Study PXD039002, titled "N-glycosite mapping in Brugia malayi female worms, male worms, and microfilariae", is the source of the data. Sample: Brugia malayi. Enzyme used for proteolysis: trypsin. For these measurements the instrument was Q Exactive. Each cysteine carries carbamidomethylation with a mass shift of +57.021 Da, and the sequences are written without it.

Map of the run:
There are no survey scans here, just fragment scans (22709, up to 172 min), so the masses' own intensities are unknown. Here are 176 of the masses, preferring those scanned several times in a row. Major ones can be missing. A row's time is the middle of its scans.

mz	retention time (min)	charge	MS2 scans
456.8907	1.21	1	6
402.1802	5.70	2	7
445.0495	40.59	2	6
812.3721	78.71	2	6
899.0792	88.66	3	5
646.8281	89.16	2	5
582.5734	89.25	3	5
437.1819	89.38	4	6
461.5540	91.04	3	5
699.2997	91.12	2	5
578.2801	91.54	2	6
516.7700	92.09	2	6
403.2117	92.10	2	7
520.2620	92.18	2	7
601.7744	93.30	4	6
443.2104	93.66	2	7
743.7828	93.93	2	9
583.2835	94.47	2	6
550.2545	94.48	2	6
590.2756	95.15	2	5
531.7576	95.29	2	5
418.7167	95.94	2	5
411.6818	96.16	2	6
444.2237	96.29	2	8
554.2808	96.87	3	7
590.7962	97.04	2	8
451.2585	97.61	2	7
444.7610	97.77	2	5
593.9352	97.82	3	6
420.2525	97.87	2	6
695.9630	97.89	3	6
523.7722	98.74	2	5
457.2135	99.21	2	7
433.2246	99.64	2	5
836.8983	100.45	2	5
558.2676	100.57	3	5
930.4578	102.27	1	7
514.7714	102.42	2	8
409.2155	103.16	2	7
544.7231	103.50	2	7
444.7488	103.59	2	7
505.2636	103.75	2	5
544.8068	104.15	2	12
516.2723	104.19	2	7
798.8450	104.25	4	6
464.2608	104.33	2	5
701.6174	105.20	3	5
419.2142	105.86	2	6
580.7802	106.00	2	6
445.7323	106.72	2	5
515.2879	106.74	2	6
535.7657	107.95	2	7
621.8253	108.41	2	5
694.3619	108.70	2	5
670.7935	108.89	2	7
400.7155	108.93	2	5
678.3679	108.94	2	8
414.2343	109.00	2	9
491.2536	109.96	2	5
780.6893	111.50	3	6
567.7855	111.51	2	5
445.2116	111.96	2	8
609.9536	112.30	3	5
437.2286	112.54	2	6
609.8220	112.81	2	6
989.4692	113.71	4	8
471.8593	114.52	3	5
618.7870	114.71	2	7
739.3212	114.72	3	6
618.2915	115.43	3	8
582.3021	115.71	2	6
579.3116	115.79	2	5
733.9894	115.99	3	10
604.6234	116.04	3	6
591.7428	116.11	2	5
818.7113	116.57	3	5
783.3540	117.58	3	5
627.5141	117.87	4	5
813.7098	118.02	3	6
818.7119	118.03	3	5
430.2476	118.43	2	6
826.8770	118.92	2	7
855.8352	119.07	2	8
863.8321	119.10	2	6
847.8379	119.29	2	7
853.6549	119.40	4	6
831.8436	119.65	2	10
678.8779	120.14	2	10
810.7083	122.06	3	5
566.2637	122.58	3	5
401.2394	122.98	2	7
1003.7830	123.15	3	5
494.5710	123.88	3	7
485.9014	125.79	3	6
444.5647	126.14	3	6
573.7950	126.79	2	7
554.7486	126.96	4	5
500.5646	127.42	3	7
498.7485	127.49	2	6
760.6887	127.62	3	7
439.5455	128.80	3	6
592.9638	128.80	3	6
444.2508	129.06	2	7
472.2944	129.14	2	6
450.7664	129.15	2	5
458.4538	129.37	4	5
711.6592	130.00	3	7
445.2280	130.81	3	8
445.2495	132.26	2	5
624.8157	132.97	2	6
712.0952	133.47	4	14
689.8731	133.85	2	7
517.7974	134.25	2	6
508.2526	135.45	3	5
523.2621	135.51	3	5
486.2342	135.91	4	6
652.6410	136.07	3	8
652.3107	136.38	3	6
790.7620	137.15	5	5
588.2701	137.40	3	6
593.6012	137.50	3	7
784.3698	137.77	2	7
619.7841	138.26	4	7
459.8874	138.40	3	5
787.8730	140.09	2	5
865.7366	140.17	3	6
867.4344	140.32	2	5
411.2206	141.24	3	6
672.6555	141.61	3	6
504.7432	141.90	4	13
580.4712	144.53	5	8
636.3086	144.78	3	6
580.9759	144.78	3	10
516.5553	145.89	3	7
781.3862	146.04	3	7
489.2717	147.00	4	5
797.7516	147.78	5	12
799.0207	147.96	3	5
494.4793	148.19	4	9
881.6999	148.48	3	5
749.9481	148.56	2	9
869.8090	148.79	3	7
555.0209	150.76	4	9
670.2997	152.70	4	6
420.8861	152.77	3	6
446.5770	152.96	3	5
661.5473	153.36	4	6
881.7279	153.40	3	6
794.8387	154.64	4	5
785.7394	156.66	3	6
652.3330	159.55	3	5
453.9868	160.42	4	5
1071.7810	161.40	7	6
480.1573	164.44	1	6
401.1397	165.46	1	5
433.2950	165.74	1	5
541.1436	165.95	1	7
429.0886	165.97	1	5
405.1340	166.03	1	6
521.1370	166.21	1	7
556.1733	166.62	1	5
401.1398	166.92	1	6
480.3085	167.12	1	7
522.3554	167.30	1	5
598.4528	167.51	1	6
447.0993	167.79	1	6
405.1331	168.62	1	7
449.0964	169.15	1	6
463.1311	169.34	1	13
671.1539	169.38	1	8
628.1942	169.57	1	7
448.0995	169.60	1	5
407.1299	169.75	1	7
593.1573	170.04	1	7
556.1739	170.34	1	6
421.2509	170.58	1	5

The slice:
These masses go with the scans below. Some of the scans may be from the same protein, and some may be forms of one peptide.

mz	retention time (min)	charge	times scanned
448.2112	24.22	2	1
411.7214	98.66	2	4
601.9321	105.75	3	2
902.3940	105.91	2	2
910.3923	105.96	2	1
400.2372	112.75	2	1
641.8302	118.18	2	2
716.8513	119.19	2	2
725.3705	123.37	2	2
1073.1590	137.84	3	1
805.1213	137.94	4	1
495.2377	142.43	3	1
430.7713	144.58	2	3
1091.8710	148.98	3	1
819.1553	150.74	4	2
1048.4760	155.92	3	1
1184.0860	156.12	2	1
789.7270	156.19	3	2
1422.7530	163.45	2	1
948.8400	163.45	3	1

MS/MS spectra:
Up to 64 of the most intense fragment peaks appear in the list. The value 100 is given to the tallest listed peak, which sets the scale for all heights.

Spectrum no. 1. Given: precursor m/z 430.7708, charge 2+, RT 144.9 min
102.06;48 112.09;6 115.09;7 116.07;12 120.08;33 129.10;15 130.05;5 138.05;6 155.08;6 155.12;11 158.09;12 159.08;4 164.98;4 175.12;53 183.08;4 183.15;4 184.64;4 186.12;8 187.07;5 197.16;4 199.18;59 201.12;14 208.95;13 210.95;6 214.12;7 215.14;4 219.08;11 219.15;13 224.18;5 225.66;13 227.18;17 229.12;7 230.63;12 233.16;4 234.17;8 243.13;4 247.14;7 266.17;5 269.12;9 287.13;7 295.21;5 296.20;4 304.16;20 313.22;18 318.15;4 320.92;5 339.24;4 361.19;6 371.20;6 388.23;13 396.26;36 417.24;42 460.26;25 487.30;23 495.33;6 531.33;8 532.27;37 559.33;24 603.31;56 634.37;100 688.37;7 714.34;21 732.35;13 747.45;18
Top candidate: LLFVNVR
Chance of being right: 99%
Could also be: nothing close
Protein: UNC-52/Perlecan, putative (Bm8494, A0A4E9FES7)
Peaks accounted for: y5 = 634.37, a2 = 199.18, y1 = 175.12, imm. F = 120.08, y4 = 487.30, y6 = 747.45, b2 = 227.18, y3 = 388.23, y1-NH3 = 158.09, imm. R-NH3 = 112.09, y3-NH3 = 371.20, int(FVN) = 361.19
Likely also present: KLAM(+15.99)VEADLER [z=3] - y2 = 304.16, b3 = 313.22, y3 = 417.24, b4 = 460.26, y4 = 532.27, b5 = 559.33, y5 = 603.31, b6 = 688.37, y6 = 732.35

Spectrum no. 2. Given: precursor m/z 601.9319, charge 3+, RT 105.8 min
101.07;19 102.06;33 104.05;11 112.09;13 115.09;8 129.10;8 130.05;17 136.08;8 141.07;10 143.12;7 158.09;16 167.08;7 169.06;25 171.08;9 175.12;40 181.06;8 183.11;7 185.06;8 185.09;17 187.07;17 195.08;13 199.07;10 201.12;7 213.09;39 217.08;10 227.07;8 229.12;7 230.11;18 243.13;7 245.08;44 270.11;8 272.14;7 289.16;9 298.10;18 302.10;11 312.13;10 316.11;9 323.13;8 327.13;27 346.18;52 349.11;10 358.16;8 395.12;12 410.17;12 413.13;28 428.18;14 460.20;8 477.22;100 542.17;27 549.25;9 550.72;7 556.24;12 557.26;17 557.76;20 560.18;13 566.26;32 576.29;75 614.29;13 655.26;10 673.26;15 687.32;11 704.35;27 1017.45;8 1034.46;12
Top candidate: EGEDELPDNTQVMGNR
Chance of being right: 99%
Could also be: nothing close
Protein: UNC-52/Perlecan, putative (Bm8494, A0A4E9FES7)
Peaks accounted for: y4 = 477.22, y5 = 576.29, y3 = 346.18, int(ED) = 245.08, y1 = 175.12, int(PD) = 213.09, a1 = 102.06, y10^2 = 566.26, b4-H2O = 413.13, int(PDN) = 327.13, b5-H2O = 542.17, y6 = 704.35, b2-H2O = 169.06, y10-NH3^2 = 557.76, imm. Q = 101.07, b3-H2O = 298.10, int(TQ) = 230.11, y10-H2O^2 = 557.26, int(PD-CO) = 185.09, b2 = 187.07, y1-NH3 = 158.09, b6 = 673.26, int(PDNT) = 428.18, imm. R-NH3 = 112.09, y11-NH3^2 = 614.29, b5 = 560.18, y9 = 1034.46, int(PDNTQ) = 556.24, imm. M = 104.05, y12^2 = 687.32, int(GED) = 302.10, int(ED-CO) = 217.08, b6-H2O = 655.26, b3 = 316.11, y2 = 289.16, int(ED-H2O) = 227.07, y4-NH3 = 460.20, int(DEL) = 358.16, y9-NH3 = 1017.45, y2-NH3 = 272.14, int(EL) = 243.13

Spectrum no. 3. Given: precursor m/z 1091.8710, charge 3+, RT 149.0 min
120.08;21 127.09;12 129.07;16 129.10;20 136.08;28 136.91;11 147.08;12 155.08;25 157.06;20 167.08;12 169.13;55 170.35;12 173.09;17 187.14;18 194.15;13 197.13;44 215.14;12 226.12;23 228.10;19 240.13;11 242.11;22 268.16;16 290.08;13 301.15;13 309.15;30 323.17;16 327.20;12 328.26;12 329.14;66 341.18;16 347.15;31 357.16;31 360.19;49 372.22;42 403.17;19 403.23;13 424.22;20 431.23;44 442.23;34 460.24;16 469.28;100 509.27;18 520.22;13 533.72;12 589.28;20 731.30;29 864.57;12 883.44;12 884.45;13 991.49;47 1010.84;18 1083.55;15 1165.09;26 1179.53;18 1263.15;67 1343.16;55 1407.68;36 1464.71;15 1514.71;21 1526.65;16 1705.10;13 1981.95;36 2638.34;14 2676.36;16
Top candidate: SSATIECPVYAIPGATVTWEKEDGELPPGAK
Chance of being right: 90%
Could also be: nothing close
Protein: UNC-52/Perlecan, putative (Bm8494, A0A4E9FES7)
Peaks accounted for: y5 = 469.28, y24^2 = 1263.15, b4-H2O = 329.14, int(PV-CO) = 169.13, y25^2 = 1343.16, int(PVY) = 360.19, y19^2 = 991.49, int(PV) = 197.13, int(PVYA) = 431.23, y4 = 372.22, y26^2 = 1407.68, y9^2 = 442.23, b4 = 347.15, int(CPV) = 357.16, b7-H2O = 731.30, imm. Y = 136.08, y22^2 = 1165.09, int(PG) = 155.08, int(PGA) = 226.12, b6 = 589.28, b2-H2O = 157.06, y1-H2O = 129.10, int(IEC) = 403.17, b3-H2O = 228.10, int(TI-CO) = 187.14, b11 = 1179.53, int(AT) = 173.09, int(GA) = 129.07, int(IPG) = 268.16, b5 = 460.24, int(PPGA) = 323.17, y21^2 = 1083.55, int(CPVY) = 520.22, y9 13C = 884.45, int(EC) = 290.08, y9 = 883.44, a2 = 147.08, int(PG-CO) = 127.09, int(TI) = 215.14

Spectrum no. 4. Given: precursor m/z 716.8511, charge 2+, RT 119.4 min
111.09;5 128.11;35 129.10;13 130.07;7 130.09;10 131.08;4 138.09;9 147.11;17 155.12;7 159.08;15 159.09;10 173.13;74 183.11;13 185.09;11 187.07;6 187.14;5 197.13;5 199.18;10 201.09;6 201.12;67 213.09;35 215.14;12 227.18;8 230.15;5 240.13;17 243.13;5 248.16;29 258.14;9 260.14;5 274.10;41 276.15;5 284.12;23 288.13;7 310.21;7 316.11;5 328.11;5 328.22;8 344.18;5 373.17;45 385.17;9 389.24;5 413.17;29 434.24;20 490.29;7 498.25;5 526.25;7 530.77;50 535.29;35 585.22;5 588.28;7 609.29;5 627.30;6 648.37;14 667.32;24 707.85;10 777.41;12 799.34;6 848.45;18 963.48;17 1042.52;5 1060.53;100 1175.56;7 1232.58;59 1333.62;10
Top candidate: VTGDPDAEITWTK
Chance of being right: 99%
Could also be: nothing close
Protein: UNC-52/Perlecan, putative (Bm8494, A0A4E9FES7)
Peaks accounted for: y9 = 1060.53, a2 = 173.13, b2 = 201.12, y11 = 1232.58, y9^2 = 530.77, b4 = 373.17, int(TGD) = 274.10, int(DP) = 213.09, y4 = 535.29, int(PDAE) = 413.17, y2 = 248.16, y12^2 = 667.32, int(PDA) = 284.12, y3 = 434.24, y7 = 848.45, y8 = 963.48, b3-H2O = 240.13, y1 = 147.11, int(TG) = 159.08, y5 = 648.37, b2-H2O = 183.11, y1-H2O = 129.10, y6 = 777.41, int(IT) = 215.14, int(DP-CO) = 185.09, y12 = 1333.62, parent-H2O^2 = 707.85, imm. W = 159.09, y1-NH3 = 130.09, b3 = 258.14, y10^2 = 588.28, int(PDAEI) = 526.25, int(TW) = 288.13, y10 = 1175.56, int(AE) = 201.09, int(PDAEIT) = 627.30, int(DA) = 187.07, int(IT-CO) = 187.14, int(DAE) = 316.11, int(EIT) = 344.18, int(EI) = 243.13, int(TW-CO) = 260.14, a3 = 230.15, int(IT-H2O) = 197.13, y9-H2O = 1042.52, int(DPD) = 328.11, int(TG-CO) = 131.08

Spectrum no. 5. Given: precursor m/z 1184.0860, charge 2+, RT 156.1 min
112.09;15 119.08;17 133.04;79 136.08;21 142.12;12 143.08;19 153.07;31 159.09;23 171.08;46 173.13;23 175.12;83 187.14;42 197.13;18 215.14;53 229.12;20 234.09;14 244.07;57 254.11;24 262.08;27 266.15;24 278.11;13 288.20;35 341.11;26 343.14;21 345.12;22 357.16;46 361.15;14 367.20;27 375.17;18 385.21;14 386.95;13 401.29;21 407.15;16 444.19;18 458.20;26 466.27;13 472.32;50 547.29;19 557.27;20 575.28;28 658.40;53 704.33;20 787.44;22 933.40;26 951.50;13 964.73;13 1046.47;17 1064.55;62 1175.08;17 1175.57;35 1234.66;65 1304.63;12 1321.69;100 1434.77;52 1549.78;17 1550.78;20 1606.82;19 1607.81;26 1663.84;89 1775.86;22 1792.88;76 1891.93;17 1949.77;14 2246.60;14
Top candidate: LTCTVEGGDISGINYEWALLR
Chance of being right: 99%
Could also be: nothing close
Protein: UNC-52/Perlecan, putative (Bm8494, A0A4E9FES7)
Peaks accounted for: y11 = 1321.69, y15 = 1663.84, y1 = 175.12, imm. C(cam) = 133.04, y16 = 1792.88, y10 = 1234.66, y8 = 1064.55, int(TC-H2O) = 244.07, y5 = 658.40, b2 = 215.14, y12 = 1434.77, y4 = 472.32, b3-H2O = 357.16, a2 = 187.14, parent-NH3^2 = 1175.57, y2 = 288.20, b5 = 575.28, int(TC) = 262.08, b9 = 933.40, b4-H2O = 458.20, y14 13C = 1607.81, imm. W = 159.09, y16-NH3 = 1775.86, y6 = 787.44, y3 = 401.29, imm. Y = 136.08, int(CTV-H2O) = 343.14, b6 = 704.33, b5-H2O = 557.27, int(VE) = 229.12, a5 = 547.29, y14 = 1606.82, b3 = 375.17, b2-H2O = 197.13, parent-H2O^2 = 1175.08, b10 = 1046.47, y17 = 1891.93, int(NYE) = 407.15, imm. R-NH3 = 112.09, int(TC-CO) = 234.09, int(CTV) = 361.15, int(NY) = 278.11

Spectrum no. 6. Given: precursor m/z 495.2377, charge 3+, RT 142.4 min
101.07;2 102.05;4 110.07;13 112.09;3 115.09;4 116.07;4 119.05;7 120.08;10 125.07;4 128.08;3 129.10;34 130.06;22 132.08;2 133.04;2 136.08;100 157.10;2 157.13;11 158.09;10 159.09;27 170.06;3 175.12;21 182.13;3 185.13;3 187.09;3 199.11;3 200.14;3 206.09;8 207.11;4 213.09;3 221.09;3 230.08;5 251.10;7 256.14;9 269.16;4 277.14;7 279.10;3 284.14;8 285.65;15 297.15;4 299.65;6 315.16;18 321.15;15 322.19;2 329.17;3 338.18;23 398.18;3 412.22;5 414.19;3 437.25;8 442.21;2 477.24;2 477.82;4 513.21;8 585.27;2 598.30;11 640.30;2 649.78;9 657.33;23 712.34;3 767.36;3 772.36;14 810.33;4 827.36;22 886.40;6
Top candidate: KADPWNDYGVYR
Chance of being right: 99%
Could also be: nothing close
Protein: UNC-52/Perlecan, putative (Bm8494, A0A4E9FES7)
Peaks accounted for: imm. Y = 136.08, int(GV-CO) = 129.10, imm. W = 159.09, y5 = 657.33, y2 = 338.18, b7 = 827.36, y1 = 175.12, b3 = 315.16, y2-NH3 = 321.15, y6 = 772.36, b5 = 598.30, y1-NH3 = 158.09, int(PW-CO) = 256.14, int(DPWN) = 513.21, y3 = 437.25, int(PW) = 284.14, int(DY-CO) = 251.10, y7 = 886.40, b5^2 = 299.65, int(ND) = 230.08, b4 = 412.22, b3-H2O = 297.15, b7-NH3 = 810.33, int(YG) = 221.09, int(DP) = 213.09, b6 = 712.34, int(DY) = 279.10, b2-H2O = 182.13, int(PWN) = 398.18, b7^2 = 414.19, y5^2 = 329.17, b2 = 200.14, imm. R-NH3 = 112.09, y4-NH3 = 477.24, int(GV) = 157.10, y5-NH3 = 640.30, y9^2 = 585.27

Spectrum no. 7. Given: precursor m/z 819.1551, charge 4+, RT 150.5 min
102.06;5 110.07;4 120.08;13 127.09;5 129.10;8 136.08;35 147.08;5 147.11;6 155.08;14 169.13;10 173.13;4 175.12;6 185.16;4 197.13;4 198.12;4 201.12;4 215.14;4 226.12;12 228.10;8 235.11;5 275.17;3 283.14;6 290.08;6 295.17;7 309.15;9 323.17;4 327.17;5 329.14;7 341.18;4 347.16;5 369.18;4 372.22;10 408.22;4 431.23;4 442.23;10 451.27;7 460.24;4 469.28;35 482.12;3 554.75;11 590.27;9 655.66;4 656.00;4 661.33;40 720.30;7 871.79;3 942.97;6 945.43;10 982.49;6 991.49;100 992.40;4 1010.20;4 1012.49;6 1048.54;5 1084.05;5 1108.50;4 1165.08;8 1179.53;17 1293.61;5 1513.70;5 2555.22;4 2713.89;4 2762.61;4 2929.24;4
The same neutral mass as scan 3, in a different charge state, but 2 min later. Shared peaks include that scan's b4, b5, b11, y4, y5, y9^2, y19^2 and y22^2.
Top candidate: SSATIECPVYAIPGATVTWEKEDGELPPGAK
Chance of being right: 90%
Could also be: nothing close
Protein: UNC-52/Perlecan, putative (Bm8494, A0A4E9FES7)
Peaks accounted for: y19^2 = 991.49, y19^3 = 661.33, imm. Y = 136.08, y5 = 469.28, b11 = 1179.53, int(PG) = 155.08, int(PGA) = 226.12, y4 = 372.22, int(PV-CO) = 169.13, b9 = 945.43, y9^2 = 442.23, y22^2 = 1165.08, b3-H2O = 228.10, y1-H2O = 129.10, b4-H2O = 329.14, y10 = 1012.49, y1 = 147.11, y18^2 = 942.97, y19-H2O^2 = 982.49, int(EC) = 290.08, a2 = 147.08, int(PGAT) = 327.17, b4 = 347.16, int(YA) = 235.11, int(PG-CO) = 127.09, imm. E = 102.06, b10 = 1108.50, b5 = 460.24, int(PVYA) = 431.23, y2-NH3 = 201.12, int(PV) = 197.13, int(TI) = 215.14, int(PPGA) = 323.17, y3 = 275.17

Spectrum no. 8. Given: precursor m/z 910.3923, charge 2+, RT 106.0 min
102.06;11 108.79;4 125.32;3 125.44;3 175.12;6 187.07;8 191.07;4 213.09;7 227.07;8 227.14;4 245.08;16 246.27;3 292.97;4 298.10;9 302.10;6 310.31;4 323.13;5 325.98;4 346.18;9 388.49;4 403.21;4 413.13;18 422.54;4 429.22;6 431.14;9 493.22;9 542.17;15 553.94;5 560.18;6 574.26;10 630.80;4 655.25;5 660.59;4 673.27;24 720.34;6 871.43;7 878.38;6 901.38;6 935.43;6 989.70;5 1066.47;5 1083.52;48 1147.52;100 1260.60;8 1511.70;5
Against scan 2, this peptide measures about 16.00 Da heavier. Recurring here: scan 2's b2, b5, b6, y1 and y3. Shifted by that mass, divided by the ion's charge: scan 2's y4 to 493.22, y6 to 720.34, y10^2 to 574.26.
Top candidate: EGEDELPDNTQVM(+15.99)GNR
Chance of being right: 99%
Could also be: nothing close
Protein: UNC-52/Perlecan, putative (Bm8494, A0A4E9FES7)
Peaks accounted for: y10 = 1147.52, y10-CH4SO = 1083.52, b6 = 673.27, b4-H2O = 413.13, int(ED) = 245.08, b5-H2O = 542.17, a1 = 102.06, y10^2 = 574.26, b3-H2O = 298.10, b4 = 431.14, y3 = 346.18, y4 = 493.22, b2 = 187.07, int(ED-H2O) = 227.07, y11 = 1260.60, y8-CH4SO = 871.43, int(PD) = 213.09, b5 = 560.18, y1 = 175.12, y6 = 720.34, y8 = 935.43, parent-H2O^2 = 901.38, int(GED) = 302.10, y4-CH4SO = 429.22, b6-H2O = 655.25, y11^2 = 630.80

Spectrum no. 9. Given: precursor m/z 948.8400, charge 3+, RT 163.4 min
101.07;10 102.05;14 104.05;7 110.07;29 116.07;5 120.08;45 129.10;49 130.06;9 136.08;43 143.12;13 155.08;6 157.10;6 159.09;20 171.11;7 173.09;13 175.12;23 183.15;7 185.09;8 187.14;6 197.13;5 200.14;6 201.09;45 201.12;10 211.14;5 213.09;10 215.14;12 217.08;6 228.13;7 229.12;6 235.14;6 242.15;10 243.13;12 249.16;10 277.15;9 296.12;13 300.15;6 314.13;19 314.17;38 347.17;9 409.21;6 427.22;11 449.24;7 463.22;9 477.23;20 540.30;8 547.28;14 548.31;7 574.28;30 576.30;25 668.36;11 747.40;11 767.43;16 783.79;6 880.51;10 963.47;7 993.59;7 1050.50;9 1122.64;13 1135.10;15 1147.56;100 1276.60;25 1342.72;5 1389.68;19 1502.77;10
Top candidate: AEIYVPDTIIQVLLEPSSESISLGDR
Chance of being right: 90%
Could also be: nothing close
Protein: UNC-52/Perlecan, putative (Bm8494, A0A4E9FES7)
Peaks accounted for: y11 = 1147.56, b2 = 201.09, imm. Y = 136.08, b3 = 314.17, y11^2 = 574.28, b5 = 576.30, y12 = 1276.60, y1 = 175.12, b4 = 477.23, int(PDT) = 314.13, y13 = 1389.68, y21^2 = 1135.10, imm. E = 102.05, y5 = 547.28, int(PDT-H2O) = 296.12, a2 = 173.09, int(LG-CO) = 143.12, int(EI) = 243.13, int(TI) = 215.14, int(PDTIIQ) = 668.36, int(PDTI) = 427.22, y7 = 747.40, int(SI) = 201.12, int(PD) = 213.09, imm. Q = 101.07, int(IY-CO) = 249.16, y14 = 1502.77, int(IQ) = 242.15, int(IY) = 277.15, y3 = 347.17, y10 = 1050.50, int(PS) = 185.09, int(PDTII) = 540.30, int(LG) = 171.11, y9 = 963.47, int(QV) = 228.13, a4 = 449.24, int(QV-CO) = 200.14, int(TI-CO) = 187.14, int(DT) = 217.08, int(PS-CO) = 157.10, int(VP) = 197.13, b12 = 1342.72

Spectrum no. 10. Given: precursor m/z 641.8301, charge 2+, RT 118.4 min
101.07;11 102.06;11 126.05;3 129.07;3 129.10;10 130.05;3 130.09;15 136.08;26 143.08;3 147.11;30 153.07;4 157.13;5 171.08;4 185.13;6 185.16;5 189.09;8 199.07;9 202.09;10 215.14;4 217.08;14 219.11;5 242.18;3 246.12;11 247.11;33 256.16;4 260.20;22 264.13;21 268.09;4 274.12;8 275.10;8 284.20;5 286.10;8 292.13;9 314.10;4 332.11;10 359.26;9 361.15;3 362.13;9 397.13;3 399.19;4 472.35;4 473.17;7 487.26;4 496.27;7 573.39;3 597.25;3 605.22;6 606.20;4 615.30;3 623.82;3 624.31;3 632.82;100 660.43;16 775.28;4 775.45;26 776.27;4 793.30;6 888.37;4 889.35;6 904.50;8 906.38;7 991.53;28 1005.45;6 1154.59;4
Top candidate: QYSEDSTLVIK
Chance of being right: 99%
Could also be: nothing close
Protein: UNC-52/Perlecan, putative (Bm8494, A0A4E9FES7)
Peaks accounted for: parent-H2O^2 = 632.82, y1 = 147.11, y9 = 991.53, imm. Y = 136.08, y7 = 775.45, y2 = 260.20, a2 = 264.13, y6 = 660.43, y1-NH3 = 130.09, int(SE) = 217.08, imm. E = 102.06, a1 = 101.07, y1-H2O = 129.10, int(SED) = 332.11, b2 = 292.13, b3-NH3 = 362.13, y3 = 359.26, int(SE-H2O) = 199.07, int(ST) = 189.09, b2-H2O = 274.12, y8 = 904.50, b2-NH3 = 275.10, y9^2 = 496.27, b8-H2O = 906.38, b5-H2O = 605.22, b9-H2O = 1005.45, b7-H2O = 793.30, int(TL) = 215.14, int(ST-H2O) = 171.08, y9-H2O^2 = 487.26, y10 = 1154.59, y4 = 472.35, b5-NH3 = 606.20, int(SED-H2O) = 314.10, y5 = 573.39, y2-H2O = 242.18, b3-H2O = 361.15

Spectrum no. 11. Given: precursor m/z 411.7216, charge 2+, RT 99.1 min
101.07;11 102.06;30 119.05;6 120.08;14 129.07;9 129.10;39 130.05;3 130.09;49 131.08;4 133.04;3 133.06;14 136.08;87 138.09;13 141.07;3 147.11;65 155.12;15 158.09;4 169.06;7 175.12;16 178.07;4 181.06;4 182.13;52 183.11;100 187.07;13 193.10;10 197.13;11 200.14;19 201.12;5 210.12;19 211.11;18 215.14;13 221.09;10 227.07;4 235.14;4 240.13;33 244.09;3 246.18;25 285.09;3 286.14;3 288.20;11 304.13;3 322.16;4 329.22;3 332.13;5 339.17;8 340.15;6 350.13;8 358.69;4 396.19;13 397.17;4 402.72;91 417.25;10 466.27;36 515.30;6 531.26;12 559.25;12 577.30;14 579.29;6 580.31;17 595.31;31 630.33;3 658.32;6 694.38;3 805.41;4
Top candidate: QVEGYVK
Chance of being right: 99%
Could also be: nothing close
Protein: UNC-52/Perlecan, putative (Bm8494, A0A4E9FES7)
Peaks accounted for: parent-H2O^2 = 402.72, imm. Y = 136.08, y1 = 147.11, y1-NH3 = 130.09, y1-H2O = 129.10, y4 = 466.27, y5 = 595.31, imm. E = 102.06, y2 = 246.18, a2 = 200.14, b2-H2O = 210.12, b2-NH3 = 211.11, y5-H2O = 577.30, int(EG) = 187.07, b4-H2O = 396.19, b5-H2O = 559.25, a1 = 101.07, int(GY-CO) = 193.10, int(GY) = 221.09, int(EGY) = 350.13, b3-H2O = 339.17, int(EG-H2O) = 169.06, b6-H2O = 658.32, b3-NH3 = 340.15, int(EGY-H2O) = 332.13, b4-NH3 = 397.17, y6 = 694.38, int(VEG) = 286.14

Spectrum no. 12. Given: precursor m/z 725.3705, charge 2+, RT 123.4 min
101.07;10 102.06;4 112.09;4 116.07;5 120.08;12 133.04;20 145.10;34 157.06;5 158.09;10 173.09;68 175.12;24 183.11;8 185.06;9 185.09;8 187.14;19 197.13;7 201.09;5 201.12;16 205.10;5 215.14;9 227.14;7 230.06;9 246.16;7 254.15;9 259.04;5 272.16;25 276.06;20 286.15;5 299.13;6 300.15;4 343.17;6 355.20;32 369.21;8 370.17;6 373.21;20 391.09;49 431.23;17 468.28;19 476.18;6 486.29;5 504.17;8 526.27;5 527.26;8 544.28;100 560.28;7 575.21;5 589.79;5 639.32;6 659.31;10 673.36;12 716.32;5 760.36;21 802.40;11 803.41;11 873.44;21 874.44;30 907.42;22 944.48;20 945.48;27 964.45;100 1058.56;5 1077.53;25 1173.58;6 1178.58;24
Top candidate: TAVTIGFTDPSNAR
Chance of being right: 99%
Could also be: nothing close
Protein: UNC-52/Perlecan, putative (Bm8494, A0A4E9FES7)
Peaks accounted for: y9 = 964.45, y5 = 544.28, b2 = 173.09, a2 = 145.10, b4-H2O = 355.20, b3 = 272.16, y10 = 1077.53, y11 = 1178.58, y1 = 175.12, y8 = 907.42, y7 = 760.36, b4 = 373.21, int(TI-CO) = 187.14, b5-H2O = 468.28, int(VT) = 201.12, imm. F = 120.08, y1-NH3 = 158.09, y6 = 659.31, int(TI) = 215.14, b3-H2O = 254.15, y5-NH3 = 527.26, int(VT-H2O) = 183.11, int(PS) = 185.09, y2 = 246.16, int(TI-H2O) = 197.13, y12^2 = 639.32, y3-NH3 = 343.17, int(PSNA) = 370.17, int(PSN) = 299.13, y11^2 = 589.79, b5 = 486.29, int(GF) = 205.10, y5-H2O = 526.27, imm. R-NH3 = 112.09

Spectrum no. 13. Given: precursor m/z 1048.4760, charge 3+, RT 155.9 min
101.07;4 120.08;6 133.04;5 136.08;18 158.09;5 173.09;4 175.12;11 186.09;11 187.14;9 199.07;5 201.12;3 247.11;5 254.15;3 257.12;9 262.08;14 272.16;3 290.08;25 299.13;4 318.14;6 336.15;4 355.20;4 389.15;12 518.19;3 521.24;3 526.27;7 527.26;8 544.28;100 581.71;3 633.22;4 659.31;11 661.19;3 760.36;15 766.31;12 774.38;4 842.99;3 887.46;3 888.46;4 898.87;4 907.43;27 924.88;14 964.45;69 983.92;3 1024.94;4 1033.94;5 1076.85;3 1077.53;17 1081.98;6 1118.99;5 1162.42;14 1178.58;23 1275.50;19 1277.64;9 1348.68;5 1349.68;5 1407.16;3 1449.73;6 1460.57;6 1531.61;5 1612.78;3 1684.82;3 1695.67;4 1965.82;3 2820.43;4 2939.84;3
Against scan 12, the neutral mass is about 1693.68 Da heavier. Recurring here: that scan's y1, y5, y6, y7, y8, y9, y10 and y11. Moved by the same mass: that scan's b3 to 1965.82 (b18 here).
Top candidate: CEVEDDDGELIGQAYTAVTIGFTDPSNAR
Chance of being right: 99%
Could also be: nothing close
Protein: UNC-52/Perlecan, putative (Bm8494, A0A4E9FES7)
Peaks accounted for: y5 = 544.28, y9 = 964.45, y8 = 907.43, b2 = 290.08, y11 = 1178.58, b11 = 1275.50, imm. Y = 136.08, y10 = 1077.53, y7 = 760.36, b10 = 1162.42, a2 = 262.08, b3 = 389.15, int(GQ) = 186.09, y1 = 175.12, y6 = 659.31, int(GQA) = 257.12, y12 = 1277.64, y5-NH3 = 527.26, y5-H2O = 526.27, y14 = 1449.73, imm. F = 120.08, b13 = 1460.57, int(AYT-H2O) = 318.14, b14 = 1531.61, a1 = 133.04, y13 13C = 1349.68, y13 = 1348.68, y1-NH3 = 158.09, imm. Q = 101.07, int(TA) = 173.09, int(AYT) = 336.15, b5 = 633.22, int(PSN) = 299.13, b18 = 1965.82, int(VT) = 201.12, int(TAV-H2O) = 254.15, int(TAV) = 272.16, b4 = 518.19

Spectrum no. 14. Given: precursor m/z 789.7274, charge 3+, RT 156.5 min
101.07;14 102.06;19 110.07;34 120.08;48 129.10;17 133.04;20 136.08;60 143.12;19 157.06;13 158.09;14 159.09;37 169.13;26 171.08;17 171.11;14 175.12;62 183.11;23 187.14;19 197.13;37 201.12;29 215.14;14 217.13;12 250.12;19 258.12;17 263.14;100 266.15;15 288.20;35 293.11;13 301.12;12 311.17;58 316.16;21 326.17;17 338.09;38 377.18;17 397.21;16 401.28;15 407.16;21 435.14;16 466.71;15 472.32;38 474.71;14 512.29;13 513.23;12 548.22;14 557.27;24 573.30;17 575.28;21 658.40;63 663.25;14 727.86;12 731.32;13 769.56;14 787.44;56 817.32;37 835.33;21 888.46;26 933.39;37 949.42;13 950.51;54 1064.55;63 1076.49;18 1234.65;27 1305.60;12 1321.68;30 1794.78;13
Same neutral mass as scan 5, at another charge and at about the same time. The peaks in common include that scan's y2, y3, y4, y5, y6, y8, y10 and y11.
Top candidate: LTCTVEGGDISGINYEWALLR
Chance of being right: 99%
Could also be: nothing close
Protein: UNC-52/Perlecan, putative (Bm8494, A0A4E9FES7)
Peaks accounted for: y8 = 1064.55, y5 = 658.40, y1 = 175.12, imm. Y = 136.08, y6 = 787.44, y7 = 950.51, y4 = 472.32, b9 = 933.39, imm. W = 159.09, b2-H2O = 197.13, y2 = 288.20, y11 = 1321.68, int(TV) = 201.12, y10 = 1234.65, b5-H2O = 557.27, int(TV-H2O) = 183.11, b5 = 575.28, int(NYE) = 407.16, imm. C(cam) = 133.04, int(GI-CO) = 143.12, a2 = 187.14, imm. E = 102.06, int(WA) = 258.12, y3 = 401.28, b2 = 215.14, y1-NH3 = 158.09, int(GI) = 171.11, int(YE) = 293.11

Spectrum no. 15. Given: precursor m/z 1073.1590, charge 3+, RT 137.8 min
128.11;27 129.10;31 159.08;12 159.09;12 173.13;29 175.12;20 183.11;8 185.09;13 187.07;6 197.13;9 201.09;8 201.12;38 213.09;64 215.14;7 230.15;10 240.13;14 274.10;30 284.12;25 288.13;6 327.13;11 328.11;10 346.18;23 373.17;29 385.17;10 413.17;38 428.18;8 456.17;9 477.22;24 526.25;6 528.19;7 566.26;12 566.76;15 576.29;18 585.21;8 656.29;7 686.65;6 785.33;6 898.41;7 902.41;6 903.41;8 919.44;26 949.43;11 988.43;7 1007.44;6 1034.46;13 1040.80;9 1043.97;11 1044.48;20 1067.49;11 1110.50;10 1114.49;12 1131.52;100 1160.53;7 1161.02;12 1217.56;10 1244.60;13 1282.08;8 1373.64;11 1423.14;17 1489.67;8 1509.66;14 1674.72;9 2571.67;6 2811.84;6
Relative to scan 2, the neutral mass is about 1413.68 Da heavier. The peaks in common include scan 2's y1, y3, y4, y5, y9 and y10^2.
Top candidate: VTGDPDAEITWTKEGEDELPDNTQVMGNR
Chance of being right: 98%
Could also be: nothing close
Protein: UNC-52/Perlecan, putative (Bm8494, A0A4E9FES7)
Peaks accounted for: y10 = 1131.52, int(DP) = 213.09, int(PDAE) = 413.17, b2 = 201.12, int(TGD) = 274.10, a2 = 173.13, b4 = 373.17, y8 = 919.44, int(PDA) = 284.12, y4 = 477.22, y3 = 346.18, y1 = 175.12, b19^2 13C = 1044.48, y5 = 576.29, y25^2 = 1423.14, y10^2 13C = 566.76, b3-H2O = 240.13, int(DP-CO) = 185.09, y9 = 1034.46, y11 = 1244.60, imm. W = 159.09, y10^2 = 566.26, int(TG) = 159.08, y10-NH3 = 1114.49, y20^2 13C = 1161.02, b19^2 = 1043.97, int(PDN) = 327.13, y12 = 1373.64, parent-NH3^3 = 1067.49, a3 = 230.15, int(DPD) = 328.11, int(IT-H2O) = 197.13, y15 = 1674.72, b2-H2O = 183.11, int(AE) = 201.09, int(PDNT) = 428.18, int(IT) = 215.14, b9 = 898.41, y20^2 = 1160.53, b7 = 656.29, int(DA) = 187.07, int(PDAEI) = 526.25, int(TW) = 288.13, b8 = 785.33, y16^2 = 902.41

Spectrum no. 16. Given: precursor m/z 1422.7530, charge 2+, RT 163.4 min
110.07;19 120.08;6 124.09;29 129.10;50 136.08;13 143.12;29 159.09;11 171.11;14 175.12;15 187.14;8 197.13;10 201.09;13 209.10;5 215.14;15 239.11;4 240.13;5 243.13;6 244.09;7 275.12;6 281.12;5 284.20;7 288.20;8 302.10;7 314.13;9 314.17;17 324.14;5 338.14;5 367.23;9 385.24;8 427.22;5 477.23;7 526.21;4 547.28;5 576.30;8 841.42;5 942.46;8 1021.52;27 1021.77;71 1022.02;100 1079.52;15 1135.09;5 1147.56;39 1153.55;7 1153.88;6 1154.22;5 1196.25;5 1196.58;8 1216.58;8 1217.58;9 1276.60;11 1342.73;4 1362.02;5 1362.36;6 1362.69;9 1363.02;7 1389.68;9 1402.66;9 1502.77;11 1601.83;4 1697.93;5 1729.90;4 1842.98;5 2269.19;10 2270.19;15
Same neutral mass as scan 9, in a different charge state and at about the same time. The peaks in common include that scan's b12, y1, y5, y11, y12, y13, y14 and y21^2.
Top candidate: AEIYVPDTIIQVLLEPSSESISLGDR
Chance of being right: 99%
Could also be: nothing close
Protein: UNC-52/Perlecan, putative (Bm8494, A0A4E9FES7)
Peaks accounted for: y11 = 1147.56, b3 = 314.17, y1 = 175.12, y21 13C = 2270.19, b2 = 201.09, imm. Y = 136.08, y12 = 1276.60, y14 = 1502.77, y21 = 2269.19, int(PDT) = 314.13, y13 = 1389.68, b5 = 576.30, b4 = 477.23, y17 = 1842.98, int(PDTI) = 427.22, y21^2 = 1135.09, b15 = 1697.93, y5 = 547.28, b12 = 1342.73, y15 = 1601.83, y16 = 1729.90

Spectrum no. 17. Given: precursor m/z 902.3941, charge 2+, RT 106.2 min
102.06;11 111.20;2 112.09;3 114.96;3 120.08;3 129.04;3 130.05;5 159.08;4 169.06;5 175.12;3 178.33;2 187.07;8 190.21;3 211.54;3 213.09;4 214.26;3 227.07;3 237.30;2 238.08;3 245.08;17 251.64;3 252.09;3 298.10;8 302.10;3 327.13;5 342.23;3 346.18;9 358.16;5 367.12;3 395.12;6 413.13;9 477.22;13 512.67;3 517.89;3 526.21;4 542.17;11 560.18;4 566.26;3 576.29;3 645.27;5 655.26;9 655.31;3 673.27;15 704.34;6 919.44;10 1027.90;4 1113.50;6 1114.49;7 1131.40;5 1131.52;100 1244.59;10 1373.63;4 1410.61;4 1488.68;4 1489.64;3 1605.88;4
The same neutral mass as scan 2, in a different charge state and at about the same time. Shared peaks include that scan's b5, b6, y1, y3, y4, y5, y6 and y10^2.
Top candidate: EGEDELPDNTQVMGNR
Chance of being right: 99%
Could also be: nothing close
Protein: UNC-52/Perlecan, putative (Bm8494, A0A4E9FES7)
Peaks accounted for: y10 = 1131.52, int(ED) = 245.08, b6 = 673.27, y4 = 477.22, b5-H2O = 542.17, a1 = 102.06, y8 = 919.44, y11 = 1244.59, y3 = 346.18, b4-H2O = 413.13, b6-H2O = 655.26, b3-H2O = 298.10, b2 = 187.07, y10-NH3 = 1114.49, y6 = 704.34, y10-H2O = 1113.50, int(PDN) = 327.13, a6 = 645.27, int(DEL) = 358.16, b2-H2O = 169.06, y13 = 1488.68, a2 = 159.08, y12 = 1373.63, int(PD) = 213.09, b5 = 560.18, int(GED) = 302.10, y1 = 175.12, y5 = 576.29, y10^2 = 566.26, imm. R-NH3 = 112.09, int(PDNTQV) = 655.31, int(ED-H2O) = 227.07

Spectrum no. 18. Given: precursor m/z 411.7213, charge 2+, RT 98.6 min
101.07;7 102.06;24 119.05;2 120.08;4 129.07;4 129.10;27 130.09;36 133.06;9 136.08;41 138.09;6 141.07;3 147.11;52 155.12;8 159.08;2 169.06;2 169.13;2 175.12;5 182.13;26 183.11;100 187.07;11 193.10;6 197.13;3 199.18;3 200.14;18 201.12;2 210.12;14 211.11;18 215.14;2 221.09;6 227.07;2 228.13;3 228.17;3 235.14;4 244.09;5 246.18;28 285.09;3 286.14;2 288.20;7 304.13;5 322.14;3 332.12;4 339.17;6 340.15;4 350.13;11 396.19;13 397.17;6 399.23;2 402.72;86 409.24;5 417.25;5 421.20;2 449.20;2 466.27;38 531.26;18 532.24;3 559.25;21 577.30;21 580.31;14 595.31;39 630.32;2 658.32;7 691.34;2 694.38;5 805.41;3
Same precursor as scan 11. Shared peaks include that scan's y1, y2, y4, y5 and y6.
Top candidate: QVEGYVK
Chance of being right: 99%
Could also be: nothing close
Protein: UNC-52/Perlecan, putative (Bm8494, A0A4E9FES7)
Peaks accounted for: parent-H2O^2 = 402.72, y1 = 147.11, imm. Y = 136.08, y5 = 595.31, y4 = 466.27, y1-NH3 = 130.09, y2 = 246.18, y1-H2O = 129.10, imm. E = 102.06, y5-H2O = 577.30, b5-H2O = 559.25, b2-NH3 = 211.11, a2 = 200.14, b2-H2O = 210.12, b4-H2O = 396.19, int(EGY) = 350.13, int(EG) = 187.07, a1 = 101.07, b6-H2O = 658.32, int(GY) = 221.09, int(GY-CO) = 193.10, b4-NH3 = 397.17, b3-H2O = 339.17, y6 = 694.38, y3 = 409.24, b3-NH3 = 340.15, int(EGY-H2O) = 332.12, y2-H2O = 228.17, b2 = 228.13, int(EG-CO) = 159.08, int(VEGY) = 449.20, int(EG-H2O) = 169.06, int(VEG) = 286.14

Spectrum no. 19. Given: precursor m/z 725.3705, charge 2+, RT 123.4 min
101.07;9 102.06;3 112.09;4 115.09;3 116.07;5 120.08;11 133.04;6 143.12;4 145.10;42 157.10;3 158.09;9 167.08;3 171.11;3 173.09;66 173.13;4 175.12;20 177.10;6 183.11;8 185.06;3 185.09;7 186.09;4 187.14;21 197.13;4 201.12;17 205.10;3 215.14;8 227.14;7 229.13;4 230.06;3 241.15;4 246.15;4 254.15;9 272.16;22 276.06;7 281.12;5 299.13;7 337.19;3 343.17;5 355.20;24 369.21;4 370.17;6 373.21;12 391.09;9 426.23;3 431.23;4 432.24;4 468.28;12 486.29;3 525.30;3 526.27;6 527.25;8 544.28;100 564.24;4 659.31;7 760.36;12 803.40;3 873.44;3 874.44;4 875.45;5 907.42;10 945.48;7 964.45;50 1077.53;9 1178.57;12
Same precursor as scan 12 and at about the same time. Recurring here: that scan's y2, y5, y6, y7, y8, y9, y10 and y11.
Top candidate: TAVTIGFTDPSNAR
Chance of being right: 99%
Could also be: nothing close
Protein: UNC-52/Perlecan, putative (Bm8494, A0A4E9FES7)
Peaks accounted for: y5 = 544.28, b2 = 173.09, y9 = 964.45, a2 = 145.10, b4-H2O = 355.20, b3 = 272.16, int(TI-CO) = 187.14, y1 = 175.12, int(VT) = 201.12, y7 = 760.36, b4 = 373.21, y11 = 1178.57, b5-H2O = 468.28, imm. F = 120.08, y8 = 907.42, b3-H2O = 254.15, y1-NH3 = 158.09, y10 = 1077.53, int(VT-H2O) = 183.11, int(TI) = 215.14, y5-NH3 = 527.25, int(PS) = 185.09, y6 = 659.31, int(PSN) = 299.13, int(GF-CO) = 177.10, y5-H2O = 526.27, int(PSNA) = 370.17, y3-NH3 = 343.17, int(PSN-H2O) = 281.12, int(AV-CO) = 143.12, imm. R-NH3 = 112.09, y2 = 246.15, int(TI-H2O) = 197.13, int(VT-CO) = 173.13, int(NA) = 186.09, y2-NH3 = 229.13, int(GF) = 205.10, int(PS-H2O) = 167.08, b6-H2O = 525.30, int(PS-CO) = 157.10, int(AV) = 171.11, b5 = 486.29

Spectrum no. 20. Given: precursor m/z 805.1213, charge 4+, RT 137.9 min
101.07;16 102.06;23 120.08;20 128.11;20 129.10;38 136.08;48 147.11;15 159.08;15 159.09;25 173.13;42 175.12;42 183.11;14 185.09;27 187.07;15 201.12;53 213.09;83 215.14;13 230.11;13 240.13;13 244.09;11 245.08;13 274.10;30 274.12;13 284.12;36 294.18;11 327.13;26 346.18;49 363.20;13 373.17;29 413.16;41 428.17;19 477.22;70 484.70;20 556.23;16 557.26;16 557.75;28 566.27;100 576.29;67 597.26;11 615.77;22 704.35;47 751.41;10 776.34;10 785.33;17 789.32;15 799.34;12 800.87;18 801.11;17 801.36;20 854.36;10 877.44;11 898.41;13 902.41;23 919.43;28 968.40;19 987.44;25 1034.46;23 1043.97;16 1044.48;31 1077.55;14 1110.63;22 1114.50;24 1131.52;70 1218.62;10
Same neutral mass as scan 15, at another charge and at about the same time. Recurring here: scan 15's y1, y3, y4, y5, y8, y9, y10 and y10^2.
Top candidate: VTGDPDAEITWTKEGEDELPDNTQVMGNR
Chance of being right: 99%
Could also be: nothing close
Protein: UNC-52/Perlecan, putative (Bm8494, A0A4E9FES7)
Peaks accounted for: y10^2 = 566.27, int(DP) = 213.09, y10 = 1131.52, y4 = 477.22, y5 = 576.29, b2 = 201.12, y3 = 346.18, y6 = 704.35, a2 = 173.13, y1 = 175.12, int(PDAE) = 413.16, int(PDA) = 284.12, b19^2 13C = 1044.48, int(TGD) = 274.10, b4 = 373.17, y10-NH3^2 = 557.75, y8 = 919.43, int(DP-CO) = 185.09, int(PDN) = 327.13, imm. W = 159.09, b18^2 = 987.44, y10-NH3 = 1114.50, imm. E = 102.06, y9 = 1034.46, int(PDNT) = 428.17, b15^2 = 800.87, b8 = 785.33, imm. Q = 101.07, int(PDNTQ) = 556.23, b19^2 = 1043.97, y10-H2O^2 = 557.26, int(TG) = 159.08, int(DA) = 187.07, b2-H2O = 183.11, int(ED) = 245.08, b9 = 898.41, int(TQ) = 230.11, b3-H2O = 240.13, int(IT) = 215.14

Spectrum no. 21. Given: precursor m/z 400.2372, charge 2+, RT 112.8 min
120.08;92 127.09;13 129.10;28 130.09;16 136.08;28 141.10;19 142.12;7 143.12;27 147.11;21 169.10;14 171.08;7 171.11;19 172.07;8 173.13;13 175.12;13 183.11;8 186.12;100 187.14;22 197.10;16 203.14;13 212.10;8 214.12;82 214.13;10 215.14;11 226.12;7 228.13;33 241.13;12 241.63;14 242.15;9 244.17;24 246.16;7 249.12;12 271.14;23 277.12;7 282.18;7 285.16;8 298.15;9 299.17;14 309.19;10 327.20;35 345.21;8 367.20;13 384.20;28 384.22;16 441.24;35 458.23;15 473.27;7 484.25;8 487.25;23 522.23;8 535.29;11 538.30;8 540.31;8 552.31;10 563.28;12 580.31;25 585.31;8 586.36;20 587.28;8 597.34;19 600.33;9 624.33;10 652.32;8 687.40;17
Top candidate: NVLNVGIA
Chance of being right: 95%
Could also be: nothing close
Protein: UNC-52/Perlecan, putative (Bm8494, A0A4E9FES7)
Peaks accounted for: a2 = 186.12, b2 = 214.12, b4 = 441.24, b3 = 327.20, b6-NH3 = 580.31, int(NVG) = 271.14, y6 = 586.36, b6 = 597.34, int(LNVG) = 384.22, y2 = 203.14, b3-H2O = 309.19, y3-H2O = 242.15, b5 = 540.31, y5 = 473.27

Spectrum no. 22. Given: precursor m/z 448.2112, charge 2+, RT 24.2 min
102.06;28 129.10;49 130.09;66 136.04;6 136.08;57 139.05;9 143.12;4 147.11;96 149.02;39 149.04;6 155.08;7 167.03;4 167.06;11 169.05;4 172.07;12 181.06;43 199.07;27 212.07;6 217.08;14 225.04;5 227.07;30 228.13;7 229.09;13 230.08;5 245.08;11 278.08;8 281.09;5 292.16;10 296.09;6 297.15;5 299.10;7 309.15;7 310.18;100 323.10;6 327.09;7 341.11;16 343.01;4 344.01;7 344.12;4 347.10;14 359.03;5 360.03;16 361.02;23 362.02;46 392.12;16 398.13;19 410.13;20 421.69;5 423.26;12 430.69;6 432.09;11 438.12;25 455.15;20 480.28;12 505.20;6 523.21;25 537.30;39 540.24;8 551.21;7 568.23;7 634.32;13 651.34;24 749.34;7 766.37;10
Top candidate: EDNGGIYK
Chance of being right: 99%
Could also be: nothing close
Protein: UNC-52/Perlecan, putative (Bm8494, A0A4E9FES7)
Peaks accounted for: y2 = 310.18, y1 = 147.11, y1-NH3 = 130.09, imm. Y = 136.08, y1-H2O = 129.10, y5 = 537.30, b2-H2O = 227.07, a1 = 102.06, y6 = 651.34, b5-H2O = 455.15, b4-H2O = 398.13, b3-H2O = 341.11, a2 = 217.08, int(NGG) = 229.09, y6-NH3 = 634.32, y4 = 480.28, int(NG) = 172.07, y3 = 423.26, b2 = 245.08, y7 = 766.37, y2-H2O = 292.16, int(GGI) = 228.13, b6-H2O = 568.23, y7-NH3 = 749.34, int(DN) = 230.08, int(DNGG) = 344.12

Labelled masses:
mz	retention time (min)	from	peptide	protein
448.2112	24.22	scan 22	EDNGGIYK	UNC-52/Perlecan, putative (A0A4E9FES7)
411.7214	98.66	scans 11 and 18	QVEGYVK	UNC-52/Perlecan, putative (A0A4E9FES7)
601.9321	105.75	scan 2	EGEDELPDNTQVMGNR	UNC-52/Perlecan, putative (A0A4E9FES7)
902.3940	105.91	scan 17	EGEDELPDNTQVMGNR	UNC-52/Perlecan, putative (A0A4E9FES7)
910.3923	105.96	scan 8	EGEDELPDNTQVM(+15.99)GNR	UNC-52/Perlecan, putative (A0A4E9FES7)
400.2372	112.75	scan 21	NVLNVGIA	UNC-52/Perlecan, putative (A0A4E9FES7)
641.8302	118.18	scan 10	QYSEDSTLVIK	UNC-52/Perlecan, putative (A0A4E9FES7)
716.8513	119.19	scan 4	VTGDPDAEITWTK	UNC-52/Perlecan, putative (A0A4E9FES7)
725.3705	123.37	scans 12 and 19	TAVTIGFTDPSNAR	UNC-52/Perlecan, putative (A0A4E9FES7)
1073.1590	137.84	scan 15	VTGDPDAEITWTKEGEDELPDNTQVMGNR	UNC-52/Perlecan, putative (A0A4E9FES7)
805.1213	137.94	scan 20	VTGDPDAEITWTKEGEDELPDNTQVMGNR	UNC-52/Perlecan, putative (A0A4E9FES7)
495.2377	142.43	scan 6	KADPWNDYGVYR	UNC-52/Perlecan, putative (A0A4E9FES7)
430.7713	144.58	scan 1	LLFVNVR	UNC-52/Perlecan, putative (A0A4E9FES7)
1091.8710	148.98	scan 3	SSATIECPVYAIPGATVTWEKEDGELPPGAK	UNC-52/Perlecan, putative (A0A4E9FES7)
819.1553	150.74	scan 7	SSATIECPVYAIPGATVTWEKEDGELPPGAK	UNC-52/Perlecan, putative (A0A4E9FES7)
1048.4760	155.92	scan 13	CEVEDDDGELIGQAYTAVTIGFTDPSNAR	UNC-52/Perlecan, putative (A0A4E9FES7)
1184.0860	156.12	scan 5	LTCTVEGGDISGINYEWALLR	UNC-52/Perlecan, putative (A0A4E9FES7)
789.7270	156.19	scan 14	LTCTVEGGDISGINYEWALLR	UNC-52/Perlecan, putative (A0A4E9FES7)
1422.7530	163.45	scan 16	AEIYVPDTIIQVLLEPSSESISLGDR	UNC-52/Perlecan, putative (A0A4E9FES7)
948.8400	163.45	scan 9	AEIYVPDTIIQVLLEPSSESISLGDR	UNC-52/Perlecan, putative (A0A4E9FES7)

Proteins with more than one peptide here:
- Scans 1, 2, 3, 4, 5, 6, 7, 8, 9, 10, 11, 12, 13, 14, 15, 16, 17, 18, 19, 20, 21 and 22: 14 peptides of UNC-52/Perlecan, putative (Bm8494, A0A4E9FES7). These scans cover residues 2287-2307, 2314-2365, 2373-2403, 2432-2464, 2471-2514 and 2528-2535 of its 3391 residues.